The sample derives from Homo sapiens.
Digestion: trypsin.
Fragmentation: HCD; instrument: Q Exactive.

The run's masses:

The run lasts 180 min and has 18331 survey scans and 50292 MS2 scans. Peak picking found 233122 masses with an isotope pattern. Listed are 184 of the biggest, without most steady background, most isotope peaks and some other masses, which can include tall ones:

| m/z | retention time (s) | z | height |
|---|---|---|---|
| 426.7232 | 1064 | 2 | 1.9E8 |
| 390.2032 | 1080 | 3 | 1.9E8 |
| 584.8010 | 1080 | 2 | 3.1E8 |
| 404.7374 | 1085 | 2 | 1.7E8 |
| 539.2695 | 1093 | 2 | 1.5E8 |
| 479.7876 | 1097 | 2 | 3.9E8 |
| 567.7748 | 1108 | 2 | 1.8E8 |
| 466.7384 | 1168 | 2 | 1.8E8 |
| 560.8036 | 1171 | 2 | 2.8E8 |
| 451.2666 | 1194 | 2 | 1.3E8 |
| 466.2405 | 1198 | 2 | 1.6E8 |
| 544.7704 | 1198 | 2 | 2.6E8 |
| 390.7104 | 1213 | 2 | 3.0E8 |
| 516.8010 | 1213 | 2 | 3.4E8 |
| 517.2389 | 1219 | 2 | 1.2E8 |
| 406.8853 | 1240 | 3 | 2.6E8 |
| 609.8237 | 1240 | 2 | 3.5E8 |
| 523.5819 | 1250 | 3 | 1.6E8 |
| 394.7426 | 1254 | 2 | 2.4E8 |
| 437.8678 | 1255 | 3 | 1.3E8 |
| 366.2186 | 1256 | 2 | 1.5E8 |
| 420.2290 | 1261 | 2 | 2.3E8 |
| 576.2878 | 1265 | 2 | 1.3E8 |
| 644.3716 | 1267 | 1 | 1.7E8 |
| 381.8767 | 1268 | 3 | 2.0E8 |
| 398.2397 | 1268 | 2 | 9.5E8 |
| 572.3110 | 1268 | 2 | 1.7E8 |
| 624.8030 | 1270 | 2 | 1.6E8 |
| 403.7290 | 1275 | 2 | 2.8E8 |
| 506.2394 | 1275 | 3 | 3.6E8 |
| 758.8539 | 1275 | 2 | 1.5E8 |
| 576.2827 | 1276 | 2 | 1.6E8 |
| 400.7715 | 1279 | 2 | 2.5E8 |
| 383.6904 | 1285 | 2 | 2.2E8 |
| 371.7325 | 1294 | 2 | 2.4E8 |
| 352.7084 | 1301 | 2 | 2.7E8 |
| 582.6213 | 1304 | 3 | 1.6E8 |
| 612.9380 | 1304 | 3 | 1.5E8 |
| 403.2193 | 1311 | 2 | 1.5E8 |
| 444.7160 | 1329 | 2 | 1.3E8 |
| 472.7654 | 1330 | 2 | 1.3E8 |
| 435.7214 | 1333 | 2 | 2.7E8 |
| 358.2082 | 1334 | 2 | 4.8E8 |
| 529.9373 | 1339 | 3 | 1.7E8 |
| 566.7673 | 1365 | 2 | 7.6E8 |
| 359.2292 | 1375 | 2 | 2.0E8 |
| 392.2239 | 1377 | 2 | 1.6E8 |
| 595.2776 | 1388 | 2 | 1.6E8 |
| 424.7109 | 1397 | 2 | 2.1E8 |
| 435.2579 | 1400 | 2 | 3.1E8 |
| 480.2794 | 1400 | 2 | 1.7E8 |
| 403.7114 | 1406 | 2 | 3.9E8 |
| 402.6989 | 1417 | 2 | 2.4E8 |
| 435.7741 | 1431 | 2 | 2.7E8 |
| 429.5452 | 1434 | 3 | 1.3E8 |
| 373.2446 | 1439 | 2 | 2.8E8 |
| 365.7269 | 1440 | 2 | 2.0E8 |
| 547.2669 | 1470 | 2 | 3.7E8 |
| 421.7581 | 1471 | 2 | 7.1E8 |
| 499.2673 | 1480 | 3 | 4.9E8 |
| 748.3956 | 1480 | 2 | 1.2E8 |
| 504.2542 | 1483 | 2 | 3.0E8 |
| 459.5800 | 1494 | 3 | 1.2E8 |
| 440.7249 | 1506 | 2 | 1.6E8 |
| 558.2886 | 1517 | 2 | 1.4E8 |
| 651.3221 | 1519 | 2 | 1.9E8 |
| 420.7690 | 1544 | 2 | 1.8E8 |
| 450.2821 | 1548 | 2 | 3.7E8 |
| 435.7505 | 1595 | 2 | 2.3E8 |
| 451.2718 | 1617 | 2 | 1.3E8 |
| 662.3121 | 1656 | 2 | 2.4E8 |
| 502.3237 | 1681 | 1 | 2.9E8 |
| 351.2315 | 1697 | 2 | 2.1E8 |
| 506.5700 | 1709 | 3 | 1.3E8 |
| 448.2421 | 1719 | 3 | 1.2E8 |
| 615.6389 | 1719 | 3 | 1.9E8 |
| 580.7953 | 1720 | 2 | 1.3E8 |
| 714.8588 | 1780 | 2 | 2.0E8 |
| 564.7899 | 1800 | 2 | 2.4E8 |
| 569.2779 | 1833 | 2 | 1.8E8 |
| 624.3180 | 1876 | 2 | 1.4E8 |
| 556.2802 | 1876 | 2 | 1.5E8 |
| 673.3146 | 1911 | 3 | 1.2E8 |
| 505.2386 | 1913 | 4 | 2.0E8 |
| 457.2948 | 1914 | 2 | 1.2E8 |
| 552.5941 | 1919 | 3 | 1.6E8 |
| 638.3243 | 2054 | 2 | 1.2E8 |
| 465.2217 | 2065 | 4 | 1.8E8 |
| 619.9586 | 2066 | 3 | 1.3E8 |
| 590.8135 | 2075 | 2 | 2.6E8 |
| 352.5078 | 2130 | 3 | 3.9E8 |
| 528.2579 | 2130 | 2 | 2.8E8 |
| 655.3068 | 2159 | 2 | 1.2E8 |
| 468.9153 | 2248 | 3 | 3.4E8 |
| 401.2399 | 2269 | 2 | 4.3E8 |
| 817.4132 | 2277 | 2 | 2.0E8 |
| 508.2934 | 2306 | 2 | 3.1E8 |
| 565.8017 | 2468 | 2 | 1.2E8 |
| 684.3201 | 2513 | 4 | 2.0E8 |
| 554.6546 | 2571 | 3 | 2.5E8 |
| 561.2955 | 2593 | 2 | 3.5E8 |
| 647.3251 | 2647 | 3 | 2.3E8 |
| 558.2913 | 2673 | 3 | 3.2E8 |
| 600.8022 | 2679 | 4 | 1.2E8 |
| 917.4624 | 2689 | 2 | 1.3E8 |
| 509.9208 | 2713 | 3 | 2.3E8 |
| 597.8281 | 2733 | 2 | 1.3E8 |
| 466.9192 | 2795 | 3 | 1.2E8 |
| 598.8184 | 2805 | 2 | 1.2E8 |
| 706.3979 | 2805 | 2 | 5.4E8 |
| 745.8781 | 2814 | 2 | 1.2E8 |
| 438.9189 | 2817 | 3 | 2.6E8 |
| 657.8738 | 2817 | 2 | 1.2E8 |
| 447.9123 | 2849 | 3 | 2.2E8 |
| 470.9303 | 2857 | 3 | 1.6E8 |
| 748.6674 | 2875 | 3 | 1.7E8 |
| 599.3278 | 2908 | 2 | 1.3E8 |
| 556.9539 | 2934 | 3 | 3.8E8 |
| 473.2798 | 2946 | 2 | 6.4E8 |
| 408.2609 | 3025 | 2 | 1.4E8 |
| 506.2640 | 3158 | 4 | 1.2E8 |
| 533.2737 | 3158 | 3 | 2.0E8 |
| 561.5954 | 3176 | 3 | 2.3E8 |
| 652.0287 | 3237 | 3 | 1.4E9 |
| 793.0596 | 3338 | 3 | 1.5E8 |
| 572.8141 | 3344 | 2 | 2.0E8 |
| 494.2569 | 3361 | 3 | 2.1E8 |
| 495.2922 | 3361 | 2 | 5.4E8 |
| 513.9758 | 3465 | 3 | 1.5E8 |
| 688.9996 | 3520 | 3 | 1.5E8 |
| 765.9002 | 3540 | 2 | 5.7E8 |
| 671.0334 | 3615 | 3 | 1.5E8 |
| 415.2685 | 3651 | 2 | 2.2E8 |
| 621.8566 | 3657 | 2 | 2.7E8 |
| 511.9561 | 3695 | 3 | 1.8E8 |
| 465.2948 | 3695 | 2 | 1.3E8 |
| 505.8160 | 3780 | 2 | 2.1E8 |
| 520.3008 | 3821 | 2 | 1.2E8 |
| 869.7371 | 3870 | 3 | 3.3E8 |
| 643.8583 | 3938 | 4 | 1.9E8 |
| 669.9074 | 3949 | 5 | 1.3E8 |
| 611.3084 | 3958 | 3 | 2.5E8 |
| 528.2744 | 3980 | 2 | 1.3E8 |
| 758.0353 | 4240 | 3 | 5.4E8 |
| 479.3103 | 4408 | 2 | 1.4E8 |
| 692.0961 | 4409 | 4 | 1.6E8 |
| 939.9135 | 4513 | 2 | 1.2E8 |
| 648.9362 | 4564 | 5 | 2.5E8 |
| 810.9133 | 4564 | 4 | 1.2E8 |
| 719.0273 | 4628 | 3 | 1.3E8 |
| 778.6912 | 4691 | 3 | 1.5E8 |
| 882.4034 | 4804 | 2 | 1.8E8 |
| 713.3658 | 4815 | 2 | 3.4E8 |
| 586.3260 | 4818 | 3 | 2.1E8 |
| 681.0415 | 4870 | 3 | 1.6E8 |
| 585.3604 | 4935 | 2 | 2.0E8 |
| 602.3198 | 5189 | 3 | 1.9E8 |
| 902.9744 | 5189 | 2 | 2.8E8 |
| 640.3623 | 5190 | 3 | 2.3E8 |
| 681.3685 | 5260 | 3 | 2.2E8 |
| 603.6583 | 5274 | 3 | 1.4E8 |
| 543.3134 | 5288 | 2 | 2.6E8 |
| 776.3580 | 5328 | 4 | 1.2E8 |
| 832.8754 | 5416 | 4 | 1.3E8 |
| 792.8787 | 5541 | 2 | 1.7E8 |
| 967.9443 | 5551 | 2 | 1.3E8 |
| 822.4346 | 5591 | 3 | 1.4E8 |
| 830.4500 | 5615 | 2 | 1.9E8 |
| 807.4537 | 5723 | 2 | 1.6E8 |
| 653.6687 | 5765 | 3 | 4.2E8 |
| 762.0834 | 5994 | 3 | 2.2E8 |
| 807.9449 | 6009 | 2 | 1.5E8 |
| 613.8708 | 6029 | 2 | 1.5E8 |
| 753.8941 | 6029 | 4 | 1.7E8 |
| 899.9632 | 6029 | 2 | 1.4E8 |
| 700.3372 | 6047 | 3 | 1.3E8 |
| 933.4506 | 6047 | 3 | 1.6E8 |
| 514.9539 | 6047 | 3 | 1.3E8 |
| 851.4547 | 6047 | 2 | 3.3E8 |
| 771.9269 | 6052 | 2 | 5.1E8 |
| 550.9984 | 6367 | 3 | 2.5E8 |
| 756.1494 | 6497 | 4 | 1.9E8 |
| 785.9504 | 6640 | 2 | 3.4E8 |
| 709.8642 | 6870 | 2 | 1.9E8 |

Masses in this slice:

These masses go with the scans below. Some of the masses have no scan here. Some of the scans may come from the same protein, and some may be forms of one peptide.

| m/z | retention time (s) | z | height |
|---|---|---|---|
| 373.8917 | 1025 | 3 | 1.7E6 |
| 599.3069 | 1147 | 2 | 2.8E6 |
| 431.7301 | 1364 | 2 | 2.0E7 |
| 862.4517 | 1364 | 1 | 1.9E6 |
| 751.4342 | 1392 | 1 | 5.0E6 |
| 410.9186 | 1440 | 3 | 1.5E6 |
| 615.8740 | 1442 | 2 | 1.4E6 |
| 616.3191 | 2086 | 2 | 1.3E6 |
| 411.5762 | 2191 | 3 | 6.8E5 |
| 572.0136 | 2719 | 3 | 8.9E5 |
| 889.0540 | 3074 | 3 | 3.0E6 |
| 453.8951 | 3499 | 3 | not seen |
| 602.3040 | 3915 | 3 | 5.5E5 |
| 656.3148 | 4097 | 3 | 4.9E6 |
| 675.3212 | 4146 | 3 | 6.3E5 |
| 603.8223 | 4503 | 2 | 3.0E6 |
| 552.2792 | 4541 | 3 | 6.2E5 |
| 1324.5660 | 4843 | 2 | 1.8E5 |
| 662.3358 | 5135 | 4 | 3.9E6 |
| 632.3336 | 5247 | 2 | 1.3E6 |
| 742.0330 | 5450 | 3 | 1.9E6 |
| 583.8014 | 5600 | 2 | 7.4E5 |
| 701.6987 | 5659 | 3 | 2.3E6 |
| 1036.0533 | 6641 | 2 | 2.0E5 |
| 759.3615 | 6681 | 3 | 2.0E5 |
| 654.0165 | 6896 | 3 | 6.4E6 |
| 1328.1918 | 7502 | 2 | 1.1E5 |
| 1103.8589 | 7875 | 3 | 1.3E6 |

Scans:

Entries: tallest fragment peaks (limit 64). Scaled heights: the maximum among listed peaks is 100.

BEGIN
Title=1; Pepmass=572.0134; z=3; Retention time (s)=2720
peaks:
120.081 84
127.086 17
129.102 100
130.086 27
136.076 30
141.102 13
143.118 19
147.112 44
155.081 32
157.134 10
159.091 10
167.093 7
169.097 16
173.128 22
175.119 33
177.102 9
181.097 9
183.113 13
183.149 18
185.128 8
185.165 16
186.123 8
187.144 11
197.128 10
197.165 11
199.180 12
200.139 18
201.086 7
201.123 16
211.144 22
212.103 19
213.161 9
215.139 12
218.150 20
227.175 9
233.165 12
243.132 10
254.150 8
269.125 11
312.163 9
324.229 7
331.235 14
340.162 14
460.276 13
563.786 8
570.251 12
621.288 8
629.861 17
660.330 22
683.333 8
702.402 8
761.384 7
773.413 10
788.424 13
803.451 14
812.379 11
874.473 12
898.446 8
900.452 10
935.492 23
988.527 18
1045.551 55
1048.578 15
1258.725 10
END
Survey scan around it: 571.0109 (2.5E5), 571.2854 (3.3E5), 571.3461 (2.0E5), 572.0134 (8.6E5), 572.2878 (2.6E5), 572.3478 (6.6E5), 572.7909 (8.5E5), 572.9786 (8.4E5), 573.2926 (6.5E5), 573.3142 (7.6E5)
Matched peaks: 175.119 y1 +R, 660.330 y5, 788.424 y6 +K, 935.492 y7 +F, 1048.578 y8 +I, 1258.725 y10 +PI, 629.861 y10 2+, 120.081 F immonium
Peptide matches:
#1 KILTPIIFKEENLR, 90%

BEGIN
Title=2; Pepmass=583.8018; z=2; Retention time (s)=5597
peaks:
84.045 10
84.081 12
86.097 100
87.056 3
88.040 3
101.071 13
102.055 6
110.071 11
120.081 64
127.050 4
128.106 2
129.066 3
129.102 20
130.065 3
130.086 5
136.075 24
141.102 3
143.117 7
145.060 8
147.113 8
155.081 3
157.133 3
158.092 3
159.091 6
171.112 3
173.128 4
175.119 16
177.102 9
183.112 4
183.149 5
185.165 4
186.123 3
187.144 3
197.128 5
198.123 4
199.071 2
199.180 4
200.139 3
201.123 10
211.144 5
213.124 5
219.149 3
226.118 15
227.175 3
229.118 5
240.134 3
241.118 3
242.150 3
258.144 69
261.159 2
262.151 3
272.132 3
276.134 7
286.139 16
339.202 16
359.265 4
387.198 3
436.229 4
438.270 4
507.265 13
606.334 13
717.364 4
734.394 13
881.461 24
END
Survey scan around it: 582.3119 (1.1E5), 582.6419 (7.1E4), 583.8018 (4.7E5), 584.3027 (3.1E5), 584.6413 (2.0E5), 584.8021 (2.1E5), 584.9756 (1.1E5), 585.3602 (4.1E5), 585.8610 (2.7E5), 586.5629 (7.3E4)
Matched peaks: 175.119 y1 +R, 436.229 y3 +FN, 507.265 y4 +A, 606.334 y5 +V, 734.394 y6 +Q, 881.461 y7 +F, 286.139 b2 +(+57.02)-DL, 158.092 y1-NH3, 272.132 y2-NH3, 717.364 y6-NH3, 145.060 a1, 258.144 a2, 143.117 internal VA-CO, 171.112 internal VA, 261.159 internal LF, 276.134 internal FQ, 84.045 Q-NH3 immonium, 86.097 L/I immonium, 87.056 N immonium, 88.040 D immonium, 101.071 Q immonium, 120.081 F immonium
Peptide matches:
#1 (+57.02)-DLFQVAFNR, 65%

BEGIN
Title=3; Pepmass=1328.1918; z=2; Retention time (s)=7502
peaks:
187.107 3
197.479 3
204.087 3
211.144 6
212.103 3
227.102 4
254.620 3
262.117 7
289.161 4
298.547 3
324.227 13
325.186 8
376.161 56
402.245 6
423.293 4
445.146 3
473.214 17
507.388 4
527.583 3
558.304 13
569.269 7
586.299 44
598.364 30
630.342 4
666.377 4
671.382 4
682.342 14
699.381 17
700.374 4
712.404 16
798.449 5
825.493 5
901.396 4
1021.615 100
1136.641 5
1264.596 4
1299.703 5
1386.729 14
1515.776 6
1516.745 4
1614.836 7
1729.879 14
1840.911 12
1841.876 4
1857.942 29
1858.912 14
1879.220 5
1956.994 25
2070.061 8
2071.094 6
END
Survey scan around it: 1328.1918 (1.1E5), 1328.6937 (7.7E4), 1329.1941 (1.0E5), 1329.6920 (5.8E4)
Matched peaks: 289.161 y2 +NR, 402.245 y3 +L, 598.364 y5 +PV, 712.404 y6 +N, 825.493 y7 +L, 1021.615 y9 +PV, 1136.641 y10 +D, 1299.703 y11 +Y, 1386.729 y12 +S, 1515.776 y13 +E, 1614.836 y14 +V, 1729.879 y15 +D, 1857.942 y16 +Q, 1956.994 y17 +V, 262.117 b2 +(+57.02)-FG, 376.161 b3 +N, 473.214 b4 +P, 586.299 b5 +L, 699.381 b6 +L, 798.449 b7 +V, 1840.911 y16-NH3, 569.269 b5-NH3, 558.304 a5, 671.382 a6, 211.144 internal PL, 212.103 internal NP, 324.227 internal PLL, 325.186 internal NPL, 423.293 internal PLLV, 666.377 internal PLLVQD
Peptide matches:
#1 (+57.02)-FGNPLLVQDVESYDPVLNPVLNR, 75%

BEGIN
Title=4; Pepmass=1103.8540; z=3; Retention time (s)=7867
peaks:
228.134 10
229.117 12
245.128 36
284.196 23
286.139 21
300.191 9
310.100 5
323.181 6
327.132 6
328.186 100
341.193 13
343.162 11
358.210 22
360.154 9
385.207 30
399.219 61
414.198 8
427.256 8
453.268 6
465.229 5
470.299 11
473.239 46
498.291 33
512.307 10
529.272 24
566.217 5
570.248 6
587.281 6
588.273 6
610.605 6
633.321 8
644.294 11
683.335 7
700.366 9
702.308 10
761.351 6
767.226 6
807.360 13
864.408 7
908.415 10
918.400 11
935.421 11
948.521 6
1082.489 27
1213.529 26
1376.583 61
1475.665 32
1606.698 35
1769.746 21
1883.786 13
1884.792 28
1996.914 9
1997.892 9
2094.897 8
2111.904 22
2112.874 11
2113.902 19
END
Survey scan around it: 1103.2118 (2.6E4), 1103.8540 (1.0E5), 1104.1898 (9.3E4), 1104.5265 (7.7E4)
Matched peaks: 341.193 y3 +HGK, 529.272 y5 +ST, 644.294 y6 +D, 807.360 y7 +Y, 935.421 y8 +Q, 1082.489 y9 +F, 1213.529 y10 +M, 1376.583 y11 +Y, 1475.665 y12 +V, 1606.698 y13 +M, 1769.746 y14 +Y, 1884.792 y15 +N(+0.98), 1997.892 y16 +L, 328.186 b3 +VDI, 427.256 b4 +V, 498.291 b5 +A, 323.181 y3-H2O, 918.400 y8-NH3, 2094.897 y17-H2O, 300.191 a3, 470.299 a5, 228.134 internal IN, 229.117 internal DI, 245.128 internal PF, 284.196 internal IVA, 327.132 internal NDP, 343.162 internal IND, 358.210 internal PFI, 360.154 internal DPF, 414.198 internal AIND, 473.239 internal DPFI
Peptide matches:
#1 VDIVAINDPFIDLN(+0.98)YMVYMFQYDSTHGK, 50%
#2 VDIVAIN(+0.98)DPFIDLNYMVYMFQYDSTHGK, 35%
#3 VDIVAINDPFIDLNYMVYMFQYDSTHGK isolated at M+1, 5%

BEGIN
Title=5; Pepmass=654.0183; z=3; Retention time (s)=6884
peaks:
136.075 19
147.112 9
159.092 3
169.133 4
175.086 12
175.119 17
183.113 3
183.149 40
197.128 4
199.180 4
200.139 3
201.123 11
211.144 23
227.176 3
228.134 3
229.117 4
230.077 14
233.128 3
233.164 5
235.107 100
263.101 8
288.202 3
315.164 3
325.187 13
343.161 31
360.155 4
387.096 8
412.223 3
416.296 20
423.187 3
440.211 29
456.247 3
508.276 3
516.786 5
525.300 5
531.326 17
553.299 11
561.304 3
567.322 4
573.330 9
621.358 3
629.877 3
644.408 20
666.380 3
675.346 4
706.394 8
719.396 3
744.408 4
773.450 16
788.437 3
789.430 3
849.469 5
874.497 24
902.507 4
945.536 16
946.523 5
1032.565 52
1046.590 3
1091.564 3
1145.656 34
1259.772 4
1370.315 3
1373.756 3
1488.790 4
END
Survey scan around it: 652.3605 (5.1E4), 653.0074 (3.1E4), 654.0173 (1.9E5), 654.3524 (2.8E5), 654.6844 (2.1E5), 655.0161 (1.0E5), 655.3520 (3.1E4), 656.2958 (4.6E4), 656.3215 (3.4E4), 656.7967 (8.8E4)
Matched peaks: 175.119 y1 +R, 288.202 y2 +I, 416.296 y3 +K, 531.326 y4 +D, 644.408 y5 +L, 773.450 y6 +E, 874.497 y7 +T, 945.536 y8 +A, 1032.565 y9 +S, 516.786 y9 2+, 1145.656 y10 +L, 573.330 y10 2+, 629.877 y11 2+ +L, 1373.756 y12 +D, 744.408 y13 2+ +N, 849.469 y15 2+ +PL, 263.101 b2 +DF, 360.155 b3 +P, 200.139 y3-NH3 2+, 508.276 y9-NH3 2+, 621.358 y11-NH3 2+, 235.107 a2, 183.113 internal LS-H2O, 183.149 internal PL-CO, 199.180 internal LL-CO, 201.123 internal LS, 211.144 internal PL, 227.176 internal LL, 228.134 internal LN, 229.117 internal DL, 230.077 internal ND, 325.187 internal PLN, 343.161 internal LND, 440.211 internal PLND, 456.247 internal LNDL, 553.299 internal PLNDL, 666.380 internal PLNDLL
Peptide matches:
#1 DFPLNDLLSATELDKIR, 99%

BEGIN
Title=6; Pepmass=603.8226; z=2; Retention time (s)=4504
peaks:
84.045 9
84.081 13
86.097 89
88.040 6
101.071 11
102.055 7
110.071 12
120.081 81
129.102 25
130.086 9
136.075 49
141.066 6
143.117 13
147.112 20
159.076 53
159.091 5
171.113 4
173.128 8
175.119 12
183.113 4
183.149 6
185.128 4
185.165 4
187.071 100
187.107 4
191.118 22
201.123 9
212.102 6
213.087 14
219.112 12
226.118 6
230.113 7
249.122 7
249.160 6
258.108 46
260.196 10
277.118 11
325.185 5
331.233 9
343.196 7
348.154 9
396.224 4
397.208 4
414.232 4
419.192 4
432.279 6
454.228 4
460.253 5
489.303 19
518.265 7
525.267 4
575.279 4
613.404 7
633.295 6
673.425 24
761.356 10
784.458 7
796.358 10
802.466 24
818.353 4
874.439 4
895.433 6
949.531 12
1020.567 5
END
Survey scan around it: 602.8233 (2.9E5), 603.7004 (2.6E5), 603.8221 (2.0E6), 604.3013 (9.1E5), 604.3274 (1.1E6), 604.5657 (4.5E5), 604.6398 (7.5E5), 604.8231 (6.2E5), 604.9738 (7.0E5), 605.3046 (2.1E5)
Matched peaks: 147.112 y1 +K, 260.196 y2 +L, 331.233 y3 +A, 432.279 y4 +T, 489.303 y5 +G, 673.425 y7 +AL, 802.466 y8 +E, 949.531 y9 +F, 1020.567 y10 +A, 187.071 b2 +DA, 258.108 b3 +A, 129.102 y1-H2O, 130.086 y1-NH3, 784.458 y8-H2O, 88.040 a1, 159.076 a2, 230.113 a3, 143.117 internal LG-CO, 171.113 internal LG, 185.128 internal AL, 191.118 internal AF-CO, 219.112 internal AF, 249.122 internal FE-CO, 277.118 internal FE, 343.196 internal ALGT, 348.154 internal AFE, 419.192 internal AAFE, 84.045 E-H2O immonium, 84.081 K-NH3 immonium, 86.097 L/I immonium, 102.055 E immonium, 120.081 F immonium
Peptide matches:
#1 DAAFEALGTALK, 99%

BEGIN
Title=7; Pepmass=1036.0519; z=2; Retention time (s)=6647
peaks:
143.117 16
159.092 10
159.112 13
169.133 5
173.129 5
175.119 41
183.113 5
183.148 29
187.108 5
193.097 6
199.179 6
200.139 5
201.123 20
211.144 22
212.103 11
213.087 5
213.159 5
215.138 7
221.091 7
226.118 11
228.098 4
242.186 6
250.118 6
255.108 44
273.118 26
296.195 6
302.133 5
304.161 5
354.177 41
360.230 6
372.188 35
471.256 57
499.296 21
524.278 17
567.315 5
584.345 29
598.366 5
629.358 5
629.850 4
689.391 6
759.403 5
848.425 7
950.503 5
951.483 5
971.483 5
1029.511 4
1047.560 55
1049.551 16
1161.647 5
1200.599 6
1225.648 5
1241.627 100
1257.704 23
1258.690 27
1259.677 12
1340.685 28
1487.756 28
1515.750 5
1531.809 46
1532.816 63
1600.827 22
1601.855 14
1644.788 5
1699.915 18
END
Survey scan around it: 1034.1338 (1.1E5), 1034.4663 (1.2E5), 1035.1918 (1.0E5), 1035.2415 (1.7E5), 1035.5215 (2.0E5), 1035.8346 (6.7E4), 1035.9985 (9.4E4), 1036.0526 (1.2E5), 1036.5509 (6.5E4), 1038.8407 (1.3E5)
Matched peaks: 175.119 y1 +R, 304.161 y2 +E, 759.403 y6, 1241.627 y10, 1340.685 y11 +V, 1487.756 y12 +F, 1600.827 y13 +L, 1699.915 y14 +V, 950.503 y16 2+ +TV, 273.118 b2 +(+57.02)-NT, 372.188 b3 +V, 471.256 b4 +V, 584.345 b5 +L, 255.108 b2-H2O, 354.177 b3-H2O, 567.315 b5-NH3, 173.129 internal TV-CO, 183.113 internal TV-H2O, 201.123 internal TV, 213.159 internal VL, 226.118 internal PQ, 159.092 W immonium
Peptide matches:
#1 (+57.02)-NTVVLFVPQQEAWVVER, 85%

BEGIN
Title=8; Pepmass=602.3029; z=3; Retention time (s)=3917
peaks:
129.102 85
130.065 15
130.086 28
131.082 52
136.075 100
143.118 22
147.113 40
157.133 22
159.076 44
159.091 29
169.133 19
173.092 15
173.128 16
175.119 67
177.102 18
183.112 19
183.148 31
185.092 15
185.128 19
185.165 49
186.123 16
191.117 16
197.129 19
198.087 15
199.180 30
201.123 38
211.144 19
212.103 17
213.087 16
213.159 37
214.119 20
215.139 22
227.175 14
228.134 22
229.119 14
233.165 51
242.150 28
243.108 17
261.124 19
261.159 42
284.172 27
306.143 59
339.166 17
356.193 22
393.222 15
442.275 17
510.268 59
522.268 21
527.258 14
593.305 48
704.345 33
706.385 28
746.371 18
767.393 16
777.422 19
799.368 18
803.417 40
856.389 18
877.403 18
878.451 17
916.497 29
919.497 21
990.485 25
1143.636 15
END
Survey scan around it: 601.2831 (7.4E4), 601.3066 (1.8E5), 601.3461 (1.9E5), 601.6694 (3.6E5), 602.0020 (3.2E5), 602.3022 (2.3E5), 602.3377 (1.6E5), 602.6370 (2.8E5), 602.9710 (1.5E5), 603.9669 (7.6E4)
Matched peaks: 175.119 y1 +R, 393.222 y3 +AF, 522.268 y4 +E, 593.305 y5 +A, 706.385 y6 +L, 777.422 y7 +A, 799.368 b6, 856.389 b7 +G
Peptide matches:
#1 (+57.02)-NRLENDGATALAEAFR, 25%

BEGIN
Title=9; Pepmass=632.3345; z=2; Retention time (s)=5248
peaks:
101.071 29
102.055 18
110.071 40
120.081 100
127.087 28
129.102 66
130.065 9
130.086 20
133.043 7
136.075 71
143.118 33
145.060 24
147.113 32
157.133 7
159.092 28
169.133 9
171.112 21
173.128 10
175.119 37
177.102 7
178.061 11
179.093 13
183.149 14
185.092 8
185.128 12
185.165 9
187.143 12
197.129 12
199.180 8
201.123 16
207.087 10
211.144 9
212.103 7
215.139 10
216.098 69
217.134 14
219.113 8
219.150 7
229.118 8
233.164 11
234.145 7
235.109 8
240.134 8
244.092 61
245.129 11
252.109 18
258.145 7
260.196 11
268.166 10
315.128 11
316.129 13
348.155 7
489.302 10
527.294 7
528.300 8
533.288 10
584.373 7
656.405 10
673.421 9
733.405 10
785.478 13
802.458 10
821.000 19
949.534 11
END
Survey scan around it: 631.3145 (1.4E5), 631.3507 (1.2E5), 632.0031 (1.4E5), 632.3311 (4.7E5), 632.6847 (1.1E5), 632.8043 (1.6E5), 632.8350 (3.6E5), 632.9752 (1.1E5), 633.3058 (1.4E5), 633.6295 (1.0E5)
Compared with scan 6, the neutral mass is about 57.02 Da heavier. Shared peaks include scan 6's y1, y2, y5, y7, y8 and y9. Moved by the same mass: that scan's b2 to 244.092, b3 to 315.128.
Matched peaks: 147.113 y1 +K, 260.196 y2 +L, 489.302 y5 +GTA, 673.421 y7 +AL, 802.458 y8 +E, 949.534 y9 +F, 244.092 b2 +(+57.02)-DA, 315.128 b3 +A, 129.102 y1-H2O, 130.086 y1-NH3, 584.373 y6-H2O, 145.060 a1, 216.098 a2, 348.155 internal AFE, 102.055 E immonium, 120.081 F immonium
Peptide matches:
#1 (+57.02)-DAAFEALGTALK, 65%
#2 D(+57.02)AAFEALGTALK, 5%
The peaks do not settle the modification site.

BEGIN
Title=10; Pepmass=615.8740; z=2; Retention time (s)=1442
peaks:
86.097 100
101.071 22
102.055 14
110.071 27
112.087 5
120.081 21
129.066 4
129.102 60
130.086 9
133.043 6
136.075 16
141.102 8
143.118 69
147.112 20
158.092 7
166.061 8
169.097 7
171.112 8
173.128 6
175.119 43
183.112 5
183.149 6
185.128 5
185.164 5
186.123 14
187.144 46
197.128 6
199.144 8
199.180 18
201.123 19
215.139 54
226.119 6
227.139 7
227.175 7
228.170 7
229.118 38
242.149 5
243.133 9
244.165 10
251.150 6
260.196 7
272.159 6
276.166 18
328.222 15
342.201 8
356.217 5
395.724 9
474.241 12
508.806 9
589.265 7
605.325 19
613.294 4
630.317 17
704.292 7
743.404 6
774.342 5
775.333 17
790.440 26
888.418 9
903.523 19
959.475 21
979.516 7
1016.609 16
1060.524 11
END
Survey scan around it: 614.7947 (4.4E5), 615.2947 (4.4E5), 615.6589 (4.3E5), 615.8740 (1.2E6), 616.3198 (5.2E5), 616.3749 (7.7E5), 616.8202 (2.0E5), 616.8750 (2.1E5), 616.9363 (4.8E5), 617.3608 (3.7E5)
Matched peaks: 175.119 y1 +R, 790.440 y7, 395.724 y7 2+, 903.523 y8 +L, 1016.609 y9 +I, 508.806 y9 2+, 215.139 b2 +TL, 328.222 b3 +I, 158.092 y1-NH3, 197.128 b2-H2O, 187.144 a2, 86.097 L/I immonium, 112.087 R-NH3 immonium
Peptide matches:
#1 TLILRAGVTMR, 90%

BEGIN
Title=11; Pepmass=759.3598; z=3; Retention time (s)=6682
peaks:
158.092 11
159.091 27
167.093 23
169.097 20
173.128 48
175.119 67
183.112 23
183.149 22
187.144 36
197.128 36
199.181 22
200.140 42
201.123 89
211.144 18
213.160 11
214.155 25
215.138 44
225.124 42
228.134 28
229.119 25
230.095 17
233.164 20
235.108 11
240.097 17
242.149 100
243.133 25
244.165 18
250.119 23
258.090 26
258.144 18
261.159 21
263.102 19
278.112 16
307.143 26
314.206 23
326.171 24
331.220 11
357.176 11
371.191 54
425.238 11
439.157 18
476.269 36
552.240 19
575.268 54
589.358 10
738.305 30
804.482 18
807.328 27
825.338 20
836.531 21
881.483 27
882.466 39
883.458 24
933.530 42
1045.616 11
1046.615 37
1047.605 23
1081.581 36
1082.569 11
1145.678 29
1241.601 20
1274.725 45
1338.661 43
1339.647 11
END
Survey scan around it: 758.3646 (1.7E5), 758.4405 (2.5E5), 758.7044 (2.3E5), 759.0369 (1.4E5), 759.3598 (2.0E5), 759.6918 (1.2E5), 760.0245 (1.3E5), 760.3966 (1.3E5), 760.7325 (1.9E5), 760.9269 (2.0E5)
Matched peaks: 175.119 y1 +R, 881.483 y7, 1081.581 y9 +AE, 1241.601 y10 +C(+57.02), 1338.661 y11 +P, 439.157 b3 +(+57.02)-HDE, 552.240 b4 +L, 738.305 b6 +AD, 825.338 b7 +S, 158.092 y1-NH3, 807.328 b7-H2O, 167.093 a1
Peptide matches:
#1 (+57.02)-HDELADSLPC(+57.02)AEGEFIFLR, 70%

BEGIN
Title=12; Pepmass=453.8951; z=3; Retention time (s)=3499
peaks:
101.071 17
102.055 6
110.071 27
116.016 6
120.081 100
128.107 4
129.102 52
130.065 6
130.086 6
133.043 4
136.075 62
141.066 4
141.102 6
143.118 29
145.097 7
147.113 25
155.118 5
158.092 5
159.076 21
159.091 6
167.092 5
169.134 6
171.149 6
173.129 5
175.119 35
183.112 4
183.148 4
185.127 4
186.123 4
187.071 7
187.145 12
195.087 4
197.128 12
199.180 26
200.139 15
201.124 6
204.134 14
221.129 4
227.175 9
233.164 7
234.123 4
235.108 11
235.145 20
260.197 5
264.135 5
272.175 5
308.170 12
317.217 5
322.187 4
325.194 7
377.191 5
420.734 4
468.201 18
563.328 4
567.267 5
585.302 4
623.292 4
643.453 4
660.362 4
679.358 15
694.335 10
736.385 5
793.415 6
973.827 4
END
Matched peaks: 147.113 y1 +K, 204.134 y2 +G, 317.217 y3 +L, 694.335 y6 +DDF, 793.415 y7 +V, 195.087 b2 +HG, 308.170 b3 +I, 468.201 b4 +C(+57.02), 567.267 b5 +V, 129.102 y1-H2O, 130.086 y1-NH3, 186.123 y2-H2O, 167.092 a2, 110.071 H immonium, 120.081 F immonium, 133.043 C(cam) immonium
Peptide matches:
#1 HGIC(+57.02)VVDDFLGK, 99%

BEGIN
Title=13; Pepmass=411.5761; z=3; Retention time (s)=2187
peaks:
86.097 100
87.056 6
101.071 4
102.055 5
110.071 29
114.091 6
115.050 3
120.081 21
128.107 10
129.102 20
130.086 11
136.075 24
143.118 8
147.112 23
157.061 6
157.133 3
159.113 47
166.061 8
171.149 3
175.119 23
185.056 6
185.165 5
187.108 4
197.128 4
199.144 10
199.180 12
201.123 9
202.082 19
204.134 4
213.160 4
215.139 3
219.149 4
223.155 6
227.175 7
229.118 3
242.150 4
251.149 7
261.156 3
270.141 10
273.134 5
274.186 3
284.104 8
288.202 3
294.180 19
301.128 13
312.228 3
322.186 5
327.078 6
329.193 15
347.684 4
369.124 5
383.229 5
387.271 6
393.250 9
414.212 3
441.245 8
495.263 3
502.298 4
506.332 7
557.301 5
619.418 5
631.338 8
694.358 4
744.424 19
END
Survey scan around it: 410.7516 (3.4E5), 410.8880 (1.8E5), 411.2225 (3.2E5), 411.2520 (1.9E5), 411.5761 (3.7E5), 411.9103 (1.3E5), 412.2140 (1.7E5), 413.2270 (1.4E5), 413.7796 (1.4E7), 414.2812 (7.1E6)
Matched peaks: 175.119 y1 +R, 329.193 y3 +GP, 557.301 y5 +ID, 694.358 y6 +H, 347.684 y6 2+, 227.175 b2 +LL, 495.263 y9-NH3 2+, 199.180 a2, 322.186 internal ALH, 86.097 L/I immonium, 101.071 Q immonium, 110.071 H immonium
Peptide matches:
#1 LLQALHIDGPR, 99%

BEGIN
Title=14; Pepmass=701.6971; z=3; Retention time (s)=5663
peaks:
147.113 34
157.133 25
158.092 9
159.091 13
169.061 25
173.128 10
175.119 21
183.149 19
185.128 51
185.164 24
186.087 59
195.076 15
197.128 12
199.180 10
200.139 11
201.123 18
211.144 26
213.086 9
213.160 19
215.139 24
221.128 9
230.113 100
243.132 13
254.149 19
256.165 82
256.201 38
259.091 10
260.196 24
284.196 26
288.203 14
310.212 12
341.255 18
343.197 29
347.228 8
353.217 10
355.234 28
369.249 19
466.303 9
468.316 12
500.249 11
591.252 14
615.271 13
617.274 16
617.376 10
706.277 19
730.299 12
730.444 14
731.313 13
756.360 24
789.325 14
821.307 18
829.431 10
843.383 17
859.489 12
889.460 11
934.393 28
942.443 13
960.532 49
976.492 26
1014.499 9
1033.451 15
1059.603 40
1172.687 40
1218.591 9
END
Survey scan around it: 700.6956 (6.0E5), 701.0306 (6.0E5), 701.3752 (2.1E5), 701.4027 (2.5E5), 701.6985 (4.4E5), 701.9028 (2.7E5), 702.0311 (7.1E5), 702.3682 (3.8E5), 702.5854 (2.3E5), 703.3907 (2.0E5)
Matched peaks: 147.113 y1 +K, 347.228 y3 +TV, 889.460 y8, 976.492 y9 +S, 284.196 b2 +(+57.02)-LI, 829.431 b7, 1014.499 b9 +NA, 353.217 b3-H2O, 466.303 b4-H2O, 256.201 a2
Peptide matches:
#1 (+57.02)-LISLTDENALSGNEELTVK, 35%

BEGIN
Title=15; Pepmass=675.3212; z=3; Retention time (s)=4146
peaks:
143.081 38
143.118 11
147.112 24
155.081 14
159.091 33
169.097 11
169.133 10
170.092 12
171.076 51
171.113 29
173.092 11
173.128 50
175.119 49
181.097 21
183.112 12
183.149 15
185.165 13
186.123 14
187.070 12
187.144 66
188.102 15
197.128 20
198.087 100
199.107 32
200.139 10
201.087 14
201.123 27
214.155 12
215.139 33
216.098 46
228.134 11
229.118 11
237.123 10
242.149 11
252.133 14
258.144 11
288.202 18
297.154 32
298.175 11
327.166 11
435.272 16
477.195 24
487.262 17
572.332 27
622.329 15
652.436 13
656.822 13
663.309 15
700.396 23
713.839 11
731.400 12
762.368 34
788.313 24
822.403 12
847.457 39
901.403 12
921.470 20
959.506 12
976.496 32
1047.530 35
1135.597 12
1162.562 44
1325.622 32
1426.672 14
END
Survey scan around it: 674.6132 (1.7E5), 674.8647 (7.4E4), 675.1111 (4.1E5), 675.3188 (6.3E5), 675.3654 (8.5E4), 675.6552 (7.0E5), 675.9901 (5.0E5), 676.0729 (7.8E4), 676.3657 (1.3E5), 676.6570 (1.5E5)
Matched peaks: 175.119 y1 +R, 288.202 y2 +L, 435.272 y3 +F, 572.332 y4 +H, 700.396 y5 +Q, 847.457 y6 +F, 976.496 y7 +E, 1047.530 y8 +A, 1162.562 y9 +D, 1325.622 y10 +Y, 663.309 y10 2+, 1426.672 y11 +T, 713.839 y11 2+, 762.368 y12 2+ +P, 216.098 b2 +(+57.02)-GT, 198.087 b2-H2O, 297.154 b3-H2O, 188.102 a2, 171.113 internal PT-CO, 173.092 internal AE-CO, 173.128 internal TV-CO, 181.097 internal PT-H2O, 183.112 internal TV-H2O, 187.070 internal GE, 199.107 internal PT, 201.087 internal AE, 201.123 internal TV, 258.144 internal TVG, 477.195 internal PTYD
Peptide matches:
#1 (+57.02)-GTVGEPTYDAEFQHFLR, 75%

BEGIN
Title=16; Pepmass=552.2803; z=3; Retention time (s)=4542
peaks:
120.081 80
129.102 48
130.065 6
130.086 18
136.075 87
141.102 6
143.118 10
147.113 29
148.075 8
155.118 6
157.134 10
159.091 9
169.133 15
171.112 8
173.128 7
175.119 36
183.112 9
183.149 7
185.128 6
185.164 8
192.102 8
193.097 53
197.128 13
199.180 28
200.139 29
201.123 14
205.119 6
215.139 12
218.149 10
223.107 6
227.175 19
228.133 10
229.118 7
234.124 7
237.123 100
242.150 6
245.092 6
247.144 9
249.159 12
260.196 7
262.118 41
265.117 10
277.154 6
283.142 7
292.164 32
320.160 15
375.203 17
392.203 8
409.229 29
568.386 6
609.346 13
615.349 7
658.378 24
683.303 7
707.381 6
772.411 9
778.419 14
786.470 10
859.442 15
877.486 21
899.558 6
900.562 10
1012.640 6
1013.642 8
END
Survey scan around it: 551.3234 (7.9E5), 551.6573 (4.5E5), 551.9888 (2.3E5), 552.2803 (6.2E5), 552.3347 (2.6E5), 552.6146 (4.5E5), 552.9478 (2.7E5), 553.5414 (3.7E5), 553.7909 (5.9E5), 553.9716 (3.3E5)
Matched peaks: 175.119 y1 +R, 409.229 y3 +PH, 205.119 y3 2+, 609.346 y5 +SI, 772.411 y6 +Y, 859.442 y7 +S, 320.160 b2 +(+57.02)-YV, 683.303 b5 +FTD, 392.203 y3-NH3, 193.097 a1, 292.164 a2, 120.081 F immonium, 136.075 Y immonium
Peptide matches:
#1 (+57.02)-YVFTDISYSIPHR, 70%

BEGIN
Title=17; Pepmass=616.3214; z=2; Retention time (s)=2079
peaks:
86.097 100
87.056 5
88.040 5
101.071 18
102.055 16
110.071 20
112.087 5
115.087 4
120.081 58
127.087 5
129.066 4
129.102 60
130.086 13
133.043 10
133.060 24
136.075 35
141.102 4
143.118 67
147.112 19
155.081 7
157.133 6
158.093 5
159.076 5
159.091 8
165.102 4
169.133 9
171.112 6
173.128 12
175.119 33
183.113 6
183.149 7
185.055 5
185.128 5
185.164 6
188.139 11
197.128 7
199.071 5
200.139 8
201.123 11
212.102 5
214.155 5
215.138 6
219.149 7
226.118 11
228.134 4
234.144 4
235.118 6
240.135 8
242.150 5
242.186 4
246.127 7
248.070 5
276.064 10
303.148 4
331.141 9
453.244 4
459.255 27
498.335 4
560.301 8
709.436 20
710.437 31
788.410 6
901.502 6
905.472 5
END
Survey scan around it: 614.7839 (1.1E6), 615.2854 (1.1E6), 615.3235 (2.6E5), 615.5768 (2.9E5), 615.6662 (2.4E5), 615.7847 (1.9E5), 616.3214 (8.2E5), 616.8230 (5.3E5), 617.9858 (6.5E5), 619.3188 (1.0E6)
Matched peaks: 147.112 y1 +K, 234.144 y2 +S, 459.255 y4 +PQ, 560.301 y5 +T, 788.410 y7 +EV, 901.502 y8 +I, 171.112 b1 +(+57.02)-L, 331.141 b2 +C(+57.02), 129.102 y1-H2O, 130.086 y1-NH3, 143.118 a1, 303.148 a2, 86.097 L/I immonium, 101.071 Q immonium, 102.055 E immonium, 133.043 C(cam) immonium
Peptide matches:
#1 (+57.02)-LC(+57.02)IEVTPQSK, 75%

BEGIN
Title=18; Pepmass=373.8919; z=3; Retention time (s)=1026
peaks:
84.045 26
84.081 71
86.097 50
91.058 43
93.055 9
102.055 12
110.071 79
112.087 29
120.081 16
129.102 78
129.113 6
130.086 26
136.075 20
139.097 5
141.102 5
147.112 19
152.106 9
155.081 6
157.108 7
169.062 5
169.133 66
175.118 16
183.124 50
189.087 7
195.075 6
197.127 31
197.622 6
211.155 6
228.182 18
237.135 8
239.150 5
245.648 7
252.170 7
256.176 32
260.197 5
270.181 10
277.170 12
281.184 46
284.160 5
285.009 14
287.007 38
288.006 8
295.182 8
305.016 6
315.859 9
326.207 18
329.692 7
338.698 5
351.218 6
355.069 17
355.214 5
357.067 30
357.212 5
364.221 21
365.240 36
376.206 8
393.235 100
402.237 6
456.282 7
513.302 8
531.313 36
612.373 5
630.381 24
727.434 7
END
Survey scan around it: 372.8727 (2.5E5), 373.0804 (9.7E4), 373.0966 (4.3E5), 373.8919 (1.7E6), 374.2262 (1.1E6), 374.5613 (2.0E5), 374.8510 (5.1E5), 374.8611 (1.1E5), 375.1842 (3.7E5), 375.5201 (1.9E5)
Matched peaks: none made
Peptide matches: no peptide assigned

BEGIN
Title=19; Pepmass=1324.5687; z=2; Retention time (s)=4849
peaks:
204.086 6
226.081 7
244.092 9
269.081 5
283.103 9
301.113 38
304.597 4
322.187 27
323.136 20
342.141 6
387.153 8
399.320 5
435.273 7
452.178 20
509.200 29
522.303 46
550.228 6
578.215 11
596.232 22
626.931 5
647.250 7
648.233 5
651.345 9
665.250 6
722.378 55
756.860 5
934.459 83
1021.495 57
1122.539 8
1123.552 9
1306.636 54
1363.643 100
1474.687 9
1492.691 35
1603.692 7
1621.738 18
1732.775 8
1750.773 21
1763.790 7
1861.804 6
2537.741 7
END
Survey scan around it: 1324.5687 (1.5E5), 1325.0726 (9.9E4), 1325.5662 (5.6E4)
Matched peaks: 322.187 y2 +FR, 435.273 y3 +L, 522.303 y4 +S, 651.345 y5 +E, 722.378 y6 +A, 934.459 y8 +PD, 1021.495 y9 +S, 1122.539 y10 +T, 1306.636 y12 +PS, 1363.643 y13 +G, 1492.691 y14 +E, 1621.738 y15 +E, 1750.773 y16 +E, 323.136 b3 +(-17.03)-QPN, 452.178 b4 +E, 509.200 b5 +G, 596.232 b6 +S, 1474.687 y14-H2O, 1732.775 y16-H2O, 1861.804 y17-NH3, 578.215 b6-H2O, 665.250 b7-H2O, 226.081 internal NE-H2O, 244.092 internal NE, 283.103 internal NEG-H2O, 301.113 internal NEG, 387.153 internal QEE, 1123.552 y10 M+1
Peptide matches:
#1 (-17.03)-QPNEGSSSQEEEGPSTSPDAESLFR, 99%

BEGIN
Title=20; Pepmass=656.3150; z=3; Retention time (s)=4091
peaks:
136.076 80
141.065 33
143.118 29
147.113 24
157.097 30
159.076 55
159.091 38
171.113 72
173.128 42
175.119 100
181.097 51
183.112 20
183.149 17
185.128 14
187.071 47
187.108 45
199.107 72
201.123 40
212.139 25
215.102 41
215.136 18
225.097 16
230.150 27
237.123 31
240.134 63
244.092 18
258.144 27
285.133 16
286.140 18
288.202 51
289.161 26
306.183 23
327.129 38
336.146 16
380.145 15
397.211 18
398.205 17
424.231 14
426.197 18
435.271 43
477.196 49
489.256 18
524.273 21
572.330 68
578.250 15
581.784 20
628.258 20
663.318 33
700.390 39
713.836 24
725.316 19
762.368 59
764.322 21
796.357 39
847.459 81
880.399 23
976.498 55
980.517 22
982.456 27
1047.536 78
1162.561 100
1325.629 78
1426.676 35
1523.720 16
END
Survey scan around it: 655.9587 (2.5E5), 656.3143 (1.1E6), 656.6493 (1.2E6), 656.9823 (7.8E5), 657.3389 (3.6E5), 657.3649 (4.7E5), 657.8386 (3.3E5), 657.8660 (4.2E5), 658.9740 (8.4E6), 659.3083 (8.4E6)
Matched peaks: 175.119 y1 +R, 288.202 y2 +L, 435.271 y3 +F, 572.330 y4 +H, 700.390 y5 +Q, 847.459 y6 +F, 424.231 y6 2+, 976.498 y7 +E, 1047.536 y8 +A, 524.273 y8 2+, 1162.561 y9 +D, 581.784 y9 2+, 1325.629 y10 +Y, 663.318 y10 2+, 1426.676 y11 +T, 713.836 y11 2+, 1523.720 y12 +P, 762.368 y12 2+, 159.076 b2 +GT, 258.144 b3 +V, 141.065 b2-H2O, 240.134 b3-H2O, 426.197 b5-H2O, 230.150 a3, 157.097 internal VG, 171.113 internal PT-CO, 173.128 internal TV-CO, 181.097 internal PT-H2O, 183.112 internal TV-H2O, 187.071 internal GE, 199.107 internal PT, 201.123 internal TV, 285.133 internal HF, 286.140 internal VGE, 380.145 internal TYD, 477.196 internal PTYD, 136.076 Y immonium
Peptide matches:
#1 GTVGEPTYDAEFQHFLR, 99%

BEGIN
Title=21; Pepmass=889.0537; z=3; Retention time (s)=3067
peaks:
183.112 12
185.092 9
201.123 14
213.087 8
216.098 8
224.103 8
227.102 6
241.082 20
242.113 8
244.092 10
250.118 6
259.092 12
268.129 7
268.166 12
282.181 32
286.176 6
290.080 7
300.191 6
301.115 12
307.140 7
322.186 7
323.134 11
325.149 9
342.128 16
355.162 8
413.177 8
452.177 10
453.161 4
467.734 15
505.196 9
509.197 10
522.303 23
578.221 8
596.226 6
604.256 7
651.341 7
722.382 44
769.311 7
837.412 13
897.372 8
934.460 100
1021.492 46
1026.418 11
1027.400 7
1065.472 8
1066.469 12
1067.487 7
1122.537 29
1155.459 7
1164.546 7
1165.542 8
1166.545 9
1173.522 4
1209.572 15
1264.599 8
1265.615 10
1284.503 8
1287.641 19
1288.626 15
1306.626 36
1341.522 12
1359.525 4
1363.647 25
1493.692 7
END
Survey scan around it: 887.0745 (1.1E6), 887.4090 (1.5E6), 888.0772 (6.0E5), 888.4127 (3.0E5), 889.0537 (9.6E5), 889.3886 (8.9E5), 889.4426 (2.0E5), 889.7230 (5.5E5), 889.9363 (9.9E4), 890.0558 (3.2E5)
Relative to scan 19, the neutral mass is about 17.02 Da heavier. The peaks in common include that scan's y4, y5, y6, y8, y9, y10, y12 and y13.
Matched peaks: 322.186 y2 +FR, 522.303 y4 +SL, 651.341 y5 +E, 722.382 y6 +A, 837.412 y7 +D, 934.460 y8 +P, 467.734 y8 2+, 1021.492 y9 +S, 1122.537 y10 +T, 1209.572 y11 +S, 1306.626 y12 +P, 1363.647 y13 +G, 1359.525 b13, 323.134 b3-NH3, 452.177 b4-NH3, 509.197 b5-NH3, 596.226 b6-NH3, 769.311 b8-H2O, 897.372 b9-H2O, 1026.418 b10-H2O, 1027.400 b10-NH3, 1155.459 b11-H2O, 1284.503 b12-H2O, 1341.522 b13-H2O, 183.112 internal SL-H2O, 185.092 internal PS, 201.123 internal SL, 213.087 internal PD, 216.098 internal SQ, 224.103 internal GPS-H2O, 241.082 internal EE-H2O, 242.113 internal GPS, 244.092 internal NE, 259.092 internal EE, 301.115 internal NEG
Peptide matches:
#1 QPNEGSSSQEEEGPSTSPDAESLFR, 90%

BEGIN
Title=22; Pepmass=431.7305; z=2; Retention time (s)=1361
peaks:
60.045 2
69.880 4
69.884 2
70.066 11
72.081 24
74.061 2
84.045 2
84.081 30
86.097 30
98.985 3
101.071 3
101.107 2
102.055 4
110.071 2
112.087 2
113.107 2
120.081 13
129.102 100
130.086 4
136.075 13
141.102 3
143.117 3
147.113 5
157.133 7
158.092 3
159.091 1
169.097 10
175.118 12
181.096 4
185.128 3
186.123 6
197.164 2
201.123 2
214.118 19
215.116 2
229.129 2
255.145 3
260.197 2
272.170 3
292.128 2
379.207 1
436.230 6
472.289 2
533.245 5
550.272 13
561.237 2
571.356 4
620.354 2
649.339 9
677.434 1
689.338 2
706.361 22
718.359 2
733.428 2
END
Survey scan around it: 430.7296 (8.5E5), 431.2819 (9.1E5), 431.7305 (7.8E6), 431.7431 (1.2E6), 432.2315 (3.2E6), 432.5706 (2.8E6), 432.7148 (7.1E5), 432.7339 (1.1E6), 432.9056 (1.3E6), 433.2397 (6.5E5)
Matched peaks: 175.118 y1 +R, 379.207 y3 +FG, 436.230 y4 +G, 550.272 y5 +N, 649.339 y6 +V, 706.361 y7 +G, 214.118 b2 +(+57.02)-VG, 158.092 y1-NH3, 215.116 y2-NH3, 533.245 y5-NH3, 689.338 y7-NH3, 129.102 a1, 186.123 a2, 72.081 V immonium, 112.087 R-NH3 immonium, 120.081 F immonium
Peptide matches:
#1 (+57.02)-VGVNGFGR, 85%

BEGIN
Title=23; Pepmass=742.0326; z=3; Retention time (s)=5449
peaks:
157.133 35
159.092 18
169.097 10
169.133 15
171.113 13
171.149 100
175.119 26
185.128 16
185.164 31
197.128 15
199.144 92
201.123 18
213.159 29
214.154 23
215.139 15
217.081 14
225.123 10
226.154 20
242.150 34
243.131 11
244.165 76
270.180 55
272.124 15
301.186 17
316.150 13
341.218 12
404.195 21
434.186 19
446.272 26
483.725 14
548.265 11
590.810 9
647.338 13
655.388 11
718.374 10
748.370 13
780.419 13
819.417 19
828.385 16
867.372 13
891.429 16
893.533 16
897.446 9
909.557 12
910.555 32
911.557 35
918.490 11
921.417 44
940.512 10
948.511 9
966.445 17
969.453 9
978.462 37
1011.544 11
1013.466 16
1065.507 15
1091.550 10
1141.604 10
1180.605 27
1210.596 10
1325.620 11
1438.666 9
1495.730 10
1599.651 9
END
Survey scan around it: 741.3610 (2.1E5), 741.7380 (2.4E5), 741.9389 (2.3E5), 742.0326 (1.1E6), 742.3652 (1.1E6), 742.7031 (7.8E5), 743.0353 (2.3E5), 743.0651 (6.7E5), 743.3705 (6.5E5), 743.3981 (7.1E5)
Matched peaks: 244.165 y2 +PK, 404.195 y3 +C(+57.02), 948.511 y7, 1210.596 y9 +FD, 1325.620 y10 +D, 1495.730 y12 +GL, 748.370 y12 2+, 828.385 y13 2+ +C(+57.02), 921.417 y15 2+ +GE, 199.144 b2 +VV, 270.180 b3 +A, 226.154 y2-H2O, 969.453 y16-NH3 2+, 171.149 a2, 242.150 internal AIG, 341.218 internal VAIG
Peptide matches:
#1 VVAIGEC(+57.02)GLDFDRLQFC(+57.02)PK, 99%

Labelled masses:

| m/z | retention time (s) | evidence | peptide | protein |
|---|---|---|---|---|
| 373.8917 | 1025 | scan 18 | no label | - |
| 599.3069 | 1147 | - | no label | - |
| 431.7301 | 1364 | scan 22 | (+57.02)-VGVNGFGR | GAPDH |
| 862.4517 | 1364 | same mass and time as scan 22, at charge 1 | (+57.02)-VGVNGFGR | GAPDH |
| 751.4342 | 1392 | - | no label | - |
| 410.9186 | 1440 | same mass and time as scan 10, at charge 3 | TLILRAGVTMR | TTN |
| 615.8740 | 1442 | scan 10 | TLILRAGVTMR | TTN |
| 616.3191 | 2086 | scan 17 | (+57.02)-LC(+57.02)IEVTPQSK (uncertain) | ABCE1, if the peptide is right |
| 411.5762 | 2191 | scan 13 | LLQALHIDGPR | MDN1 |
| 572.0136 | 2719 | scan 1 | KILTPIIFKEENLR | MRPS22 |
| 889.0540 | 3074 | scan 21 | QPNEGSSSQEEEGPSTSPDAESLFR | MAGEA4 |
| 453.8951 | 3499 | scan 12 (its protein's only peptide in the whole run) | HGIC(+57.02)VVDDFLGK | EGLN1 (rests on one peptide) |
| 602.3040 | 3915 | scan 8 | (+57.02)-NRLENDGATALAEAFR (only a guess) | RANGAP1, if the peptide is right |
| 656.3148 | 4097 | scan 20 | GTVGEPTYDAEFQHFLR | DYNC1H1 |
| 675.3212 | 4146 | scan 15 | (+57.02)-GTVGEPTYDAEFQHFLR (uncertain) | DYNC1H1, if the peptide is right |
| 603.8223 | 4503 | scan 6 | DAAFEALGTALK | CKAP5 |
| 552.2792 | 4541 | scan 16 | (+57.02)-YVFTDISYSIPHR (uncertain) | MRPS22, if the peptide is right |
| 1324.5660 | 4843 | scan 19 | (-17.03)-QPNEGSSSQEEEGPSTSPDAESLFR | MAGEA4 |
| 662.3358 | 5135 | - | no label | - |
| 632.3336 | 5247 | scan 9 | (+57.02)-DAAFEALGTALK (uncertain) | CKAP5, if the peptide is right |
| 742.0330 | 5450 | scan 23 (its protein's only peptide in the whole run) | VVAIGEC(+57.02)GLDFDRLQFC(+57.02)PK | TATDN1 (rests on one peptide) |
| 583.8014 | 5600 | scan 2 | (+57.02)-DLFQVAFNR (uncertain) | DYNC1H1, if the peptide is right |
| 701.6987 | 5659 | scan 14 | (+57.02)-LISLTDENALSGNEELTVK (only a guess) | HSP90B1, if the peptide is right |
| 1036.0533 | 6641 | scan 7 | (+57.02)-NTVVLFVPQQEAWVVER | STOML2 |
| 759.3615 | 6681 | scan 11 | (+57.02)-HDELADSLPC(+57.02)AEGEFIFLR (uncertain) | XRN2, if the peptide is right |
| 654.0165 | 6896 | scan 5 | DFPLNDLLSATELDKIR | DYNC1H1 |
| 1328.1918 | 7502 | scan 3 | (+57.02)-FGNPLLVQDVESYDPVLNPVLNR (uncertain) | DYNC1H1, if the peptide is right |
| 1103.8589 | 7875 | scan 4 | VDIVAINDPFIDLN(+0.98)YMVYMFQYDSTHGK (modification uncertain) | GAPDH |

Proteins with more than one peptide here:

- Scans 4 and 22: 2 peptides of Glyceraldehyde-3-phosphate dehydrogenase (GAPDH, P04406). These scans cover residues 6-13 and 28-55 of its 335 residues.
- Scans 5 and 20: 2 peptides of Cytoplasmic dynein 1 heavy chain 1 (DYNC1H1, Q14204). These scans cover residues 338-354 and 3894-3910 of its 4646 residues. Scans 2, 3 and 15 may belong here too.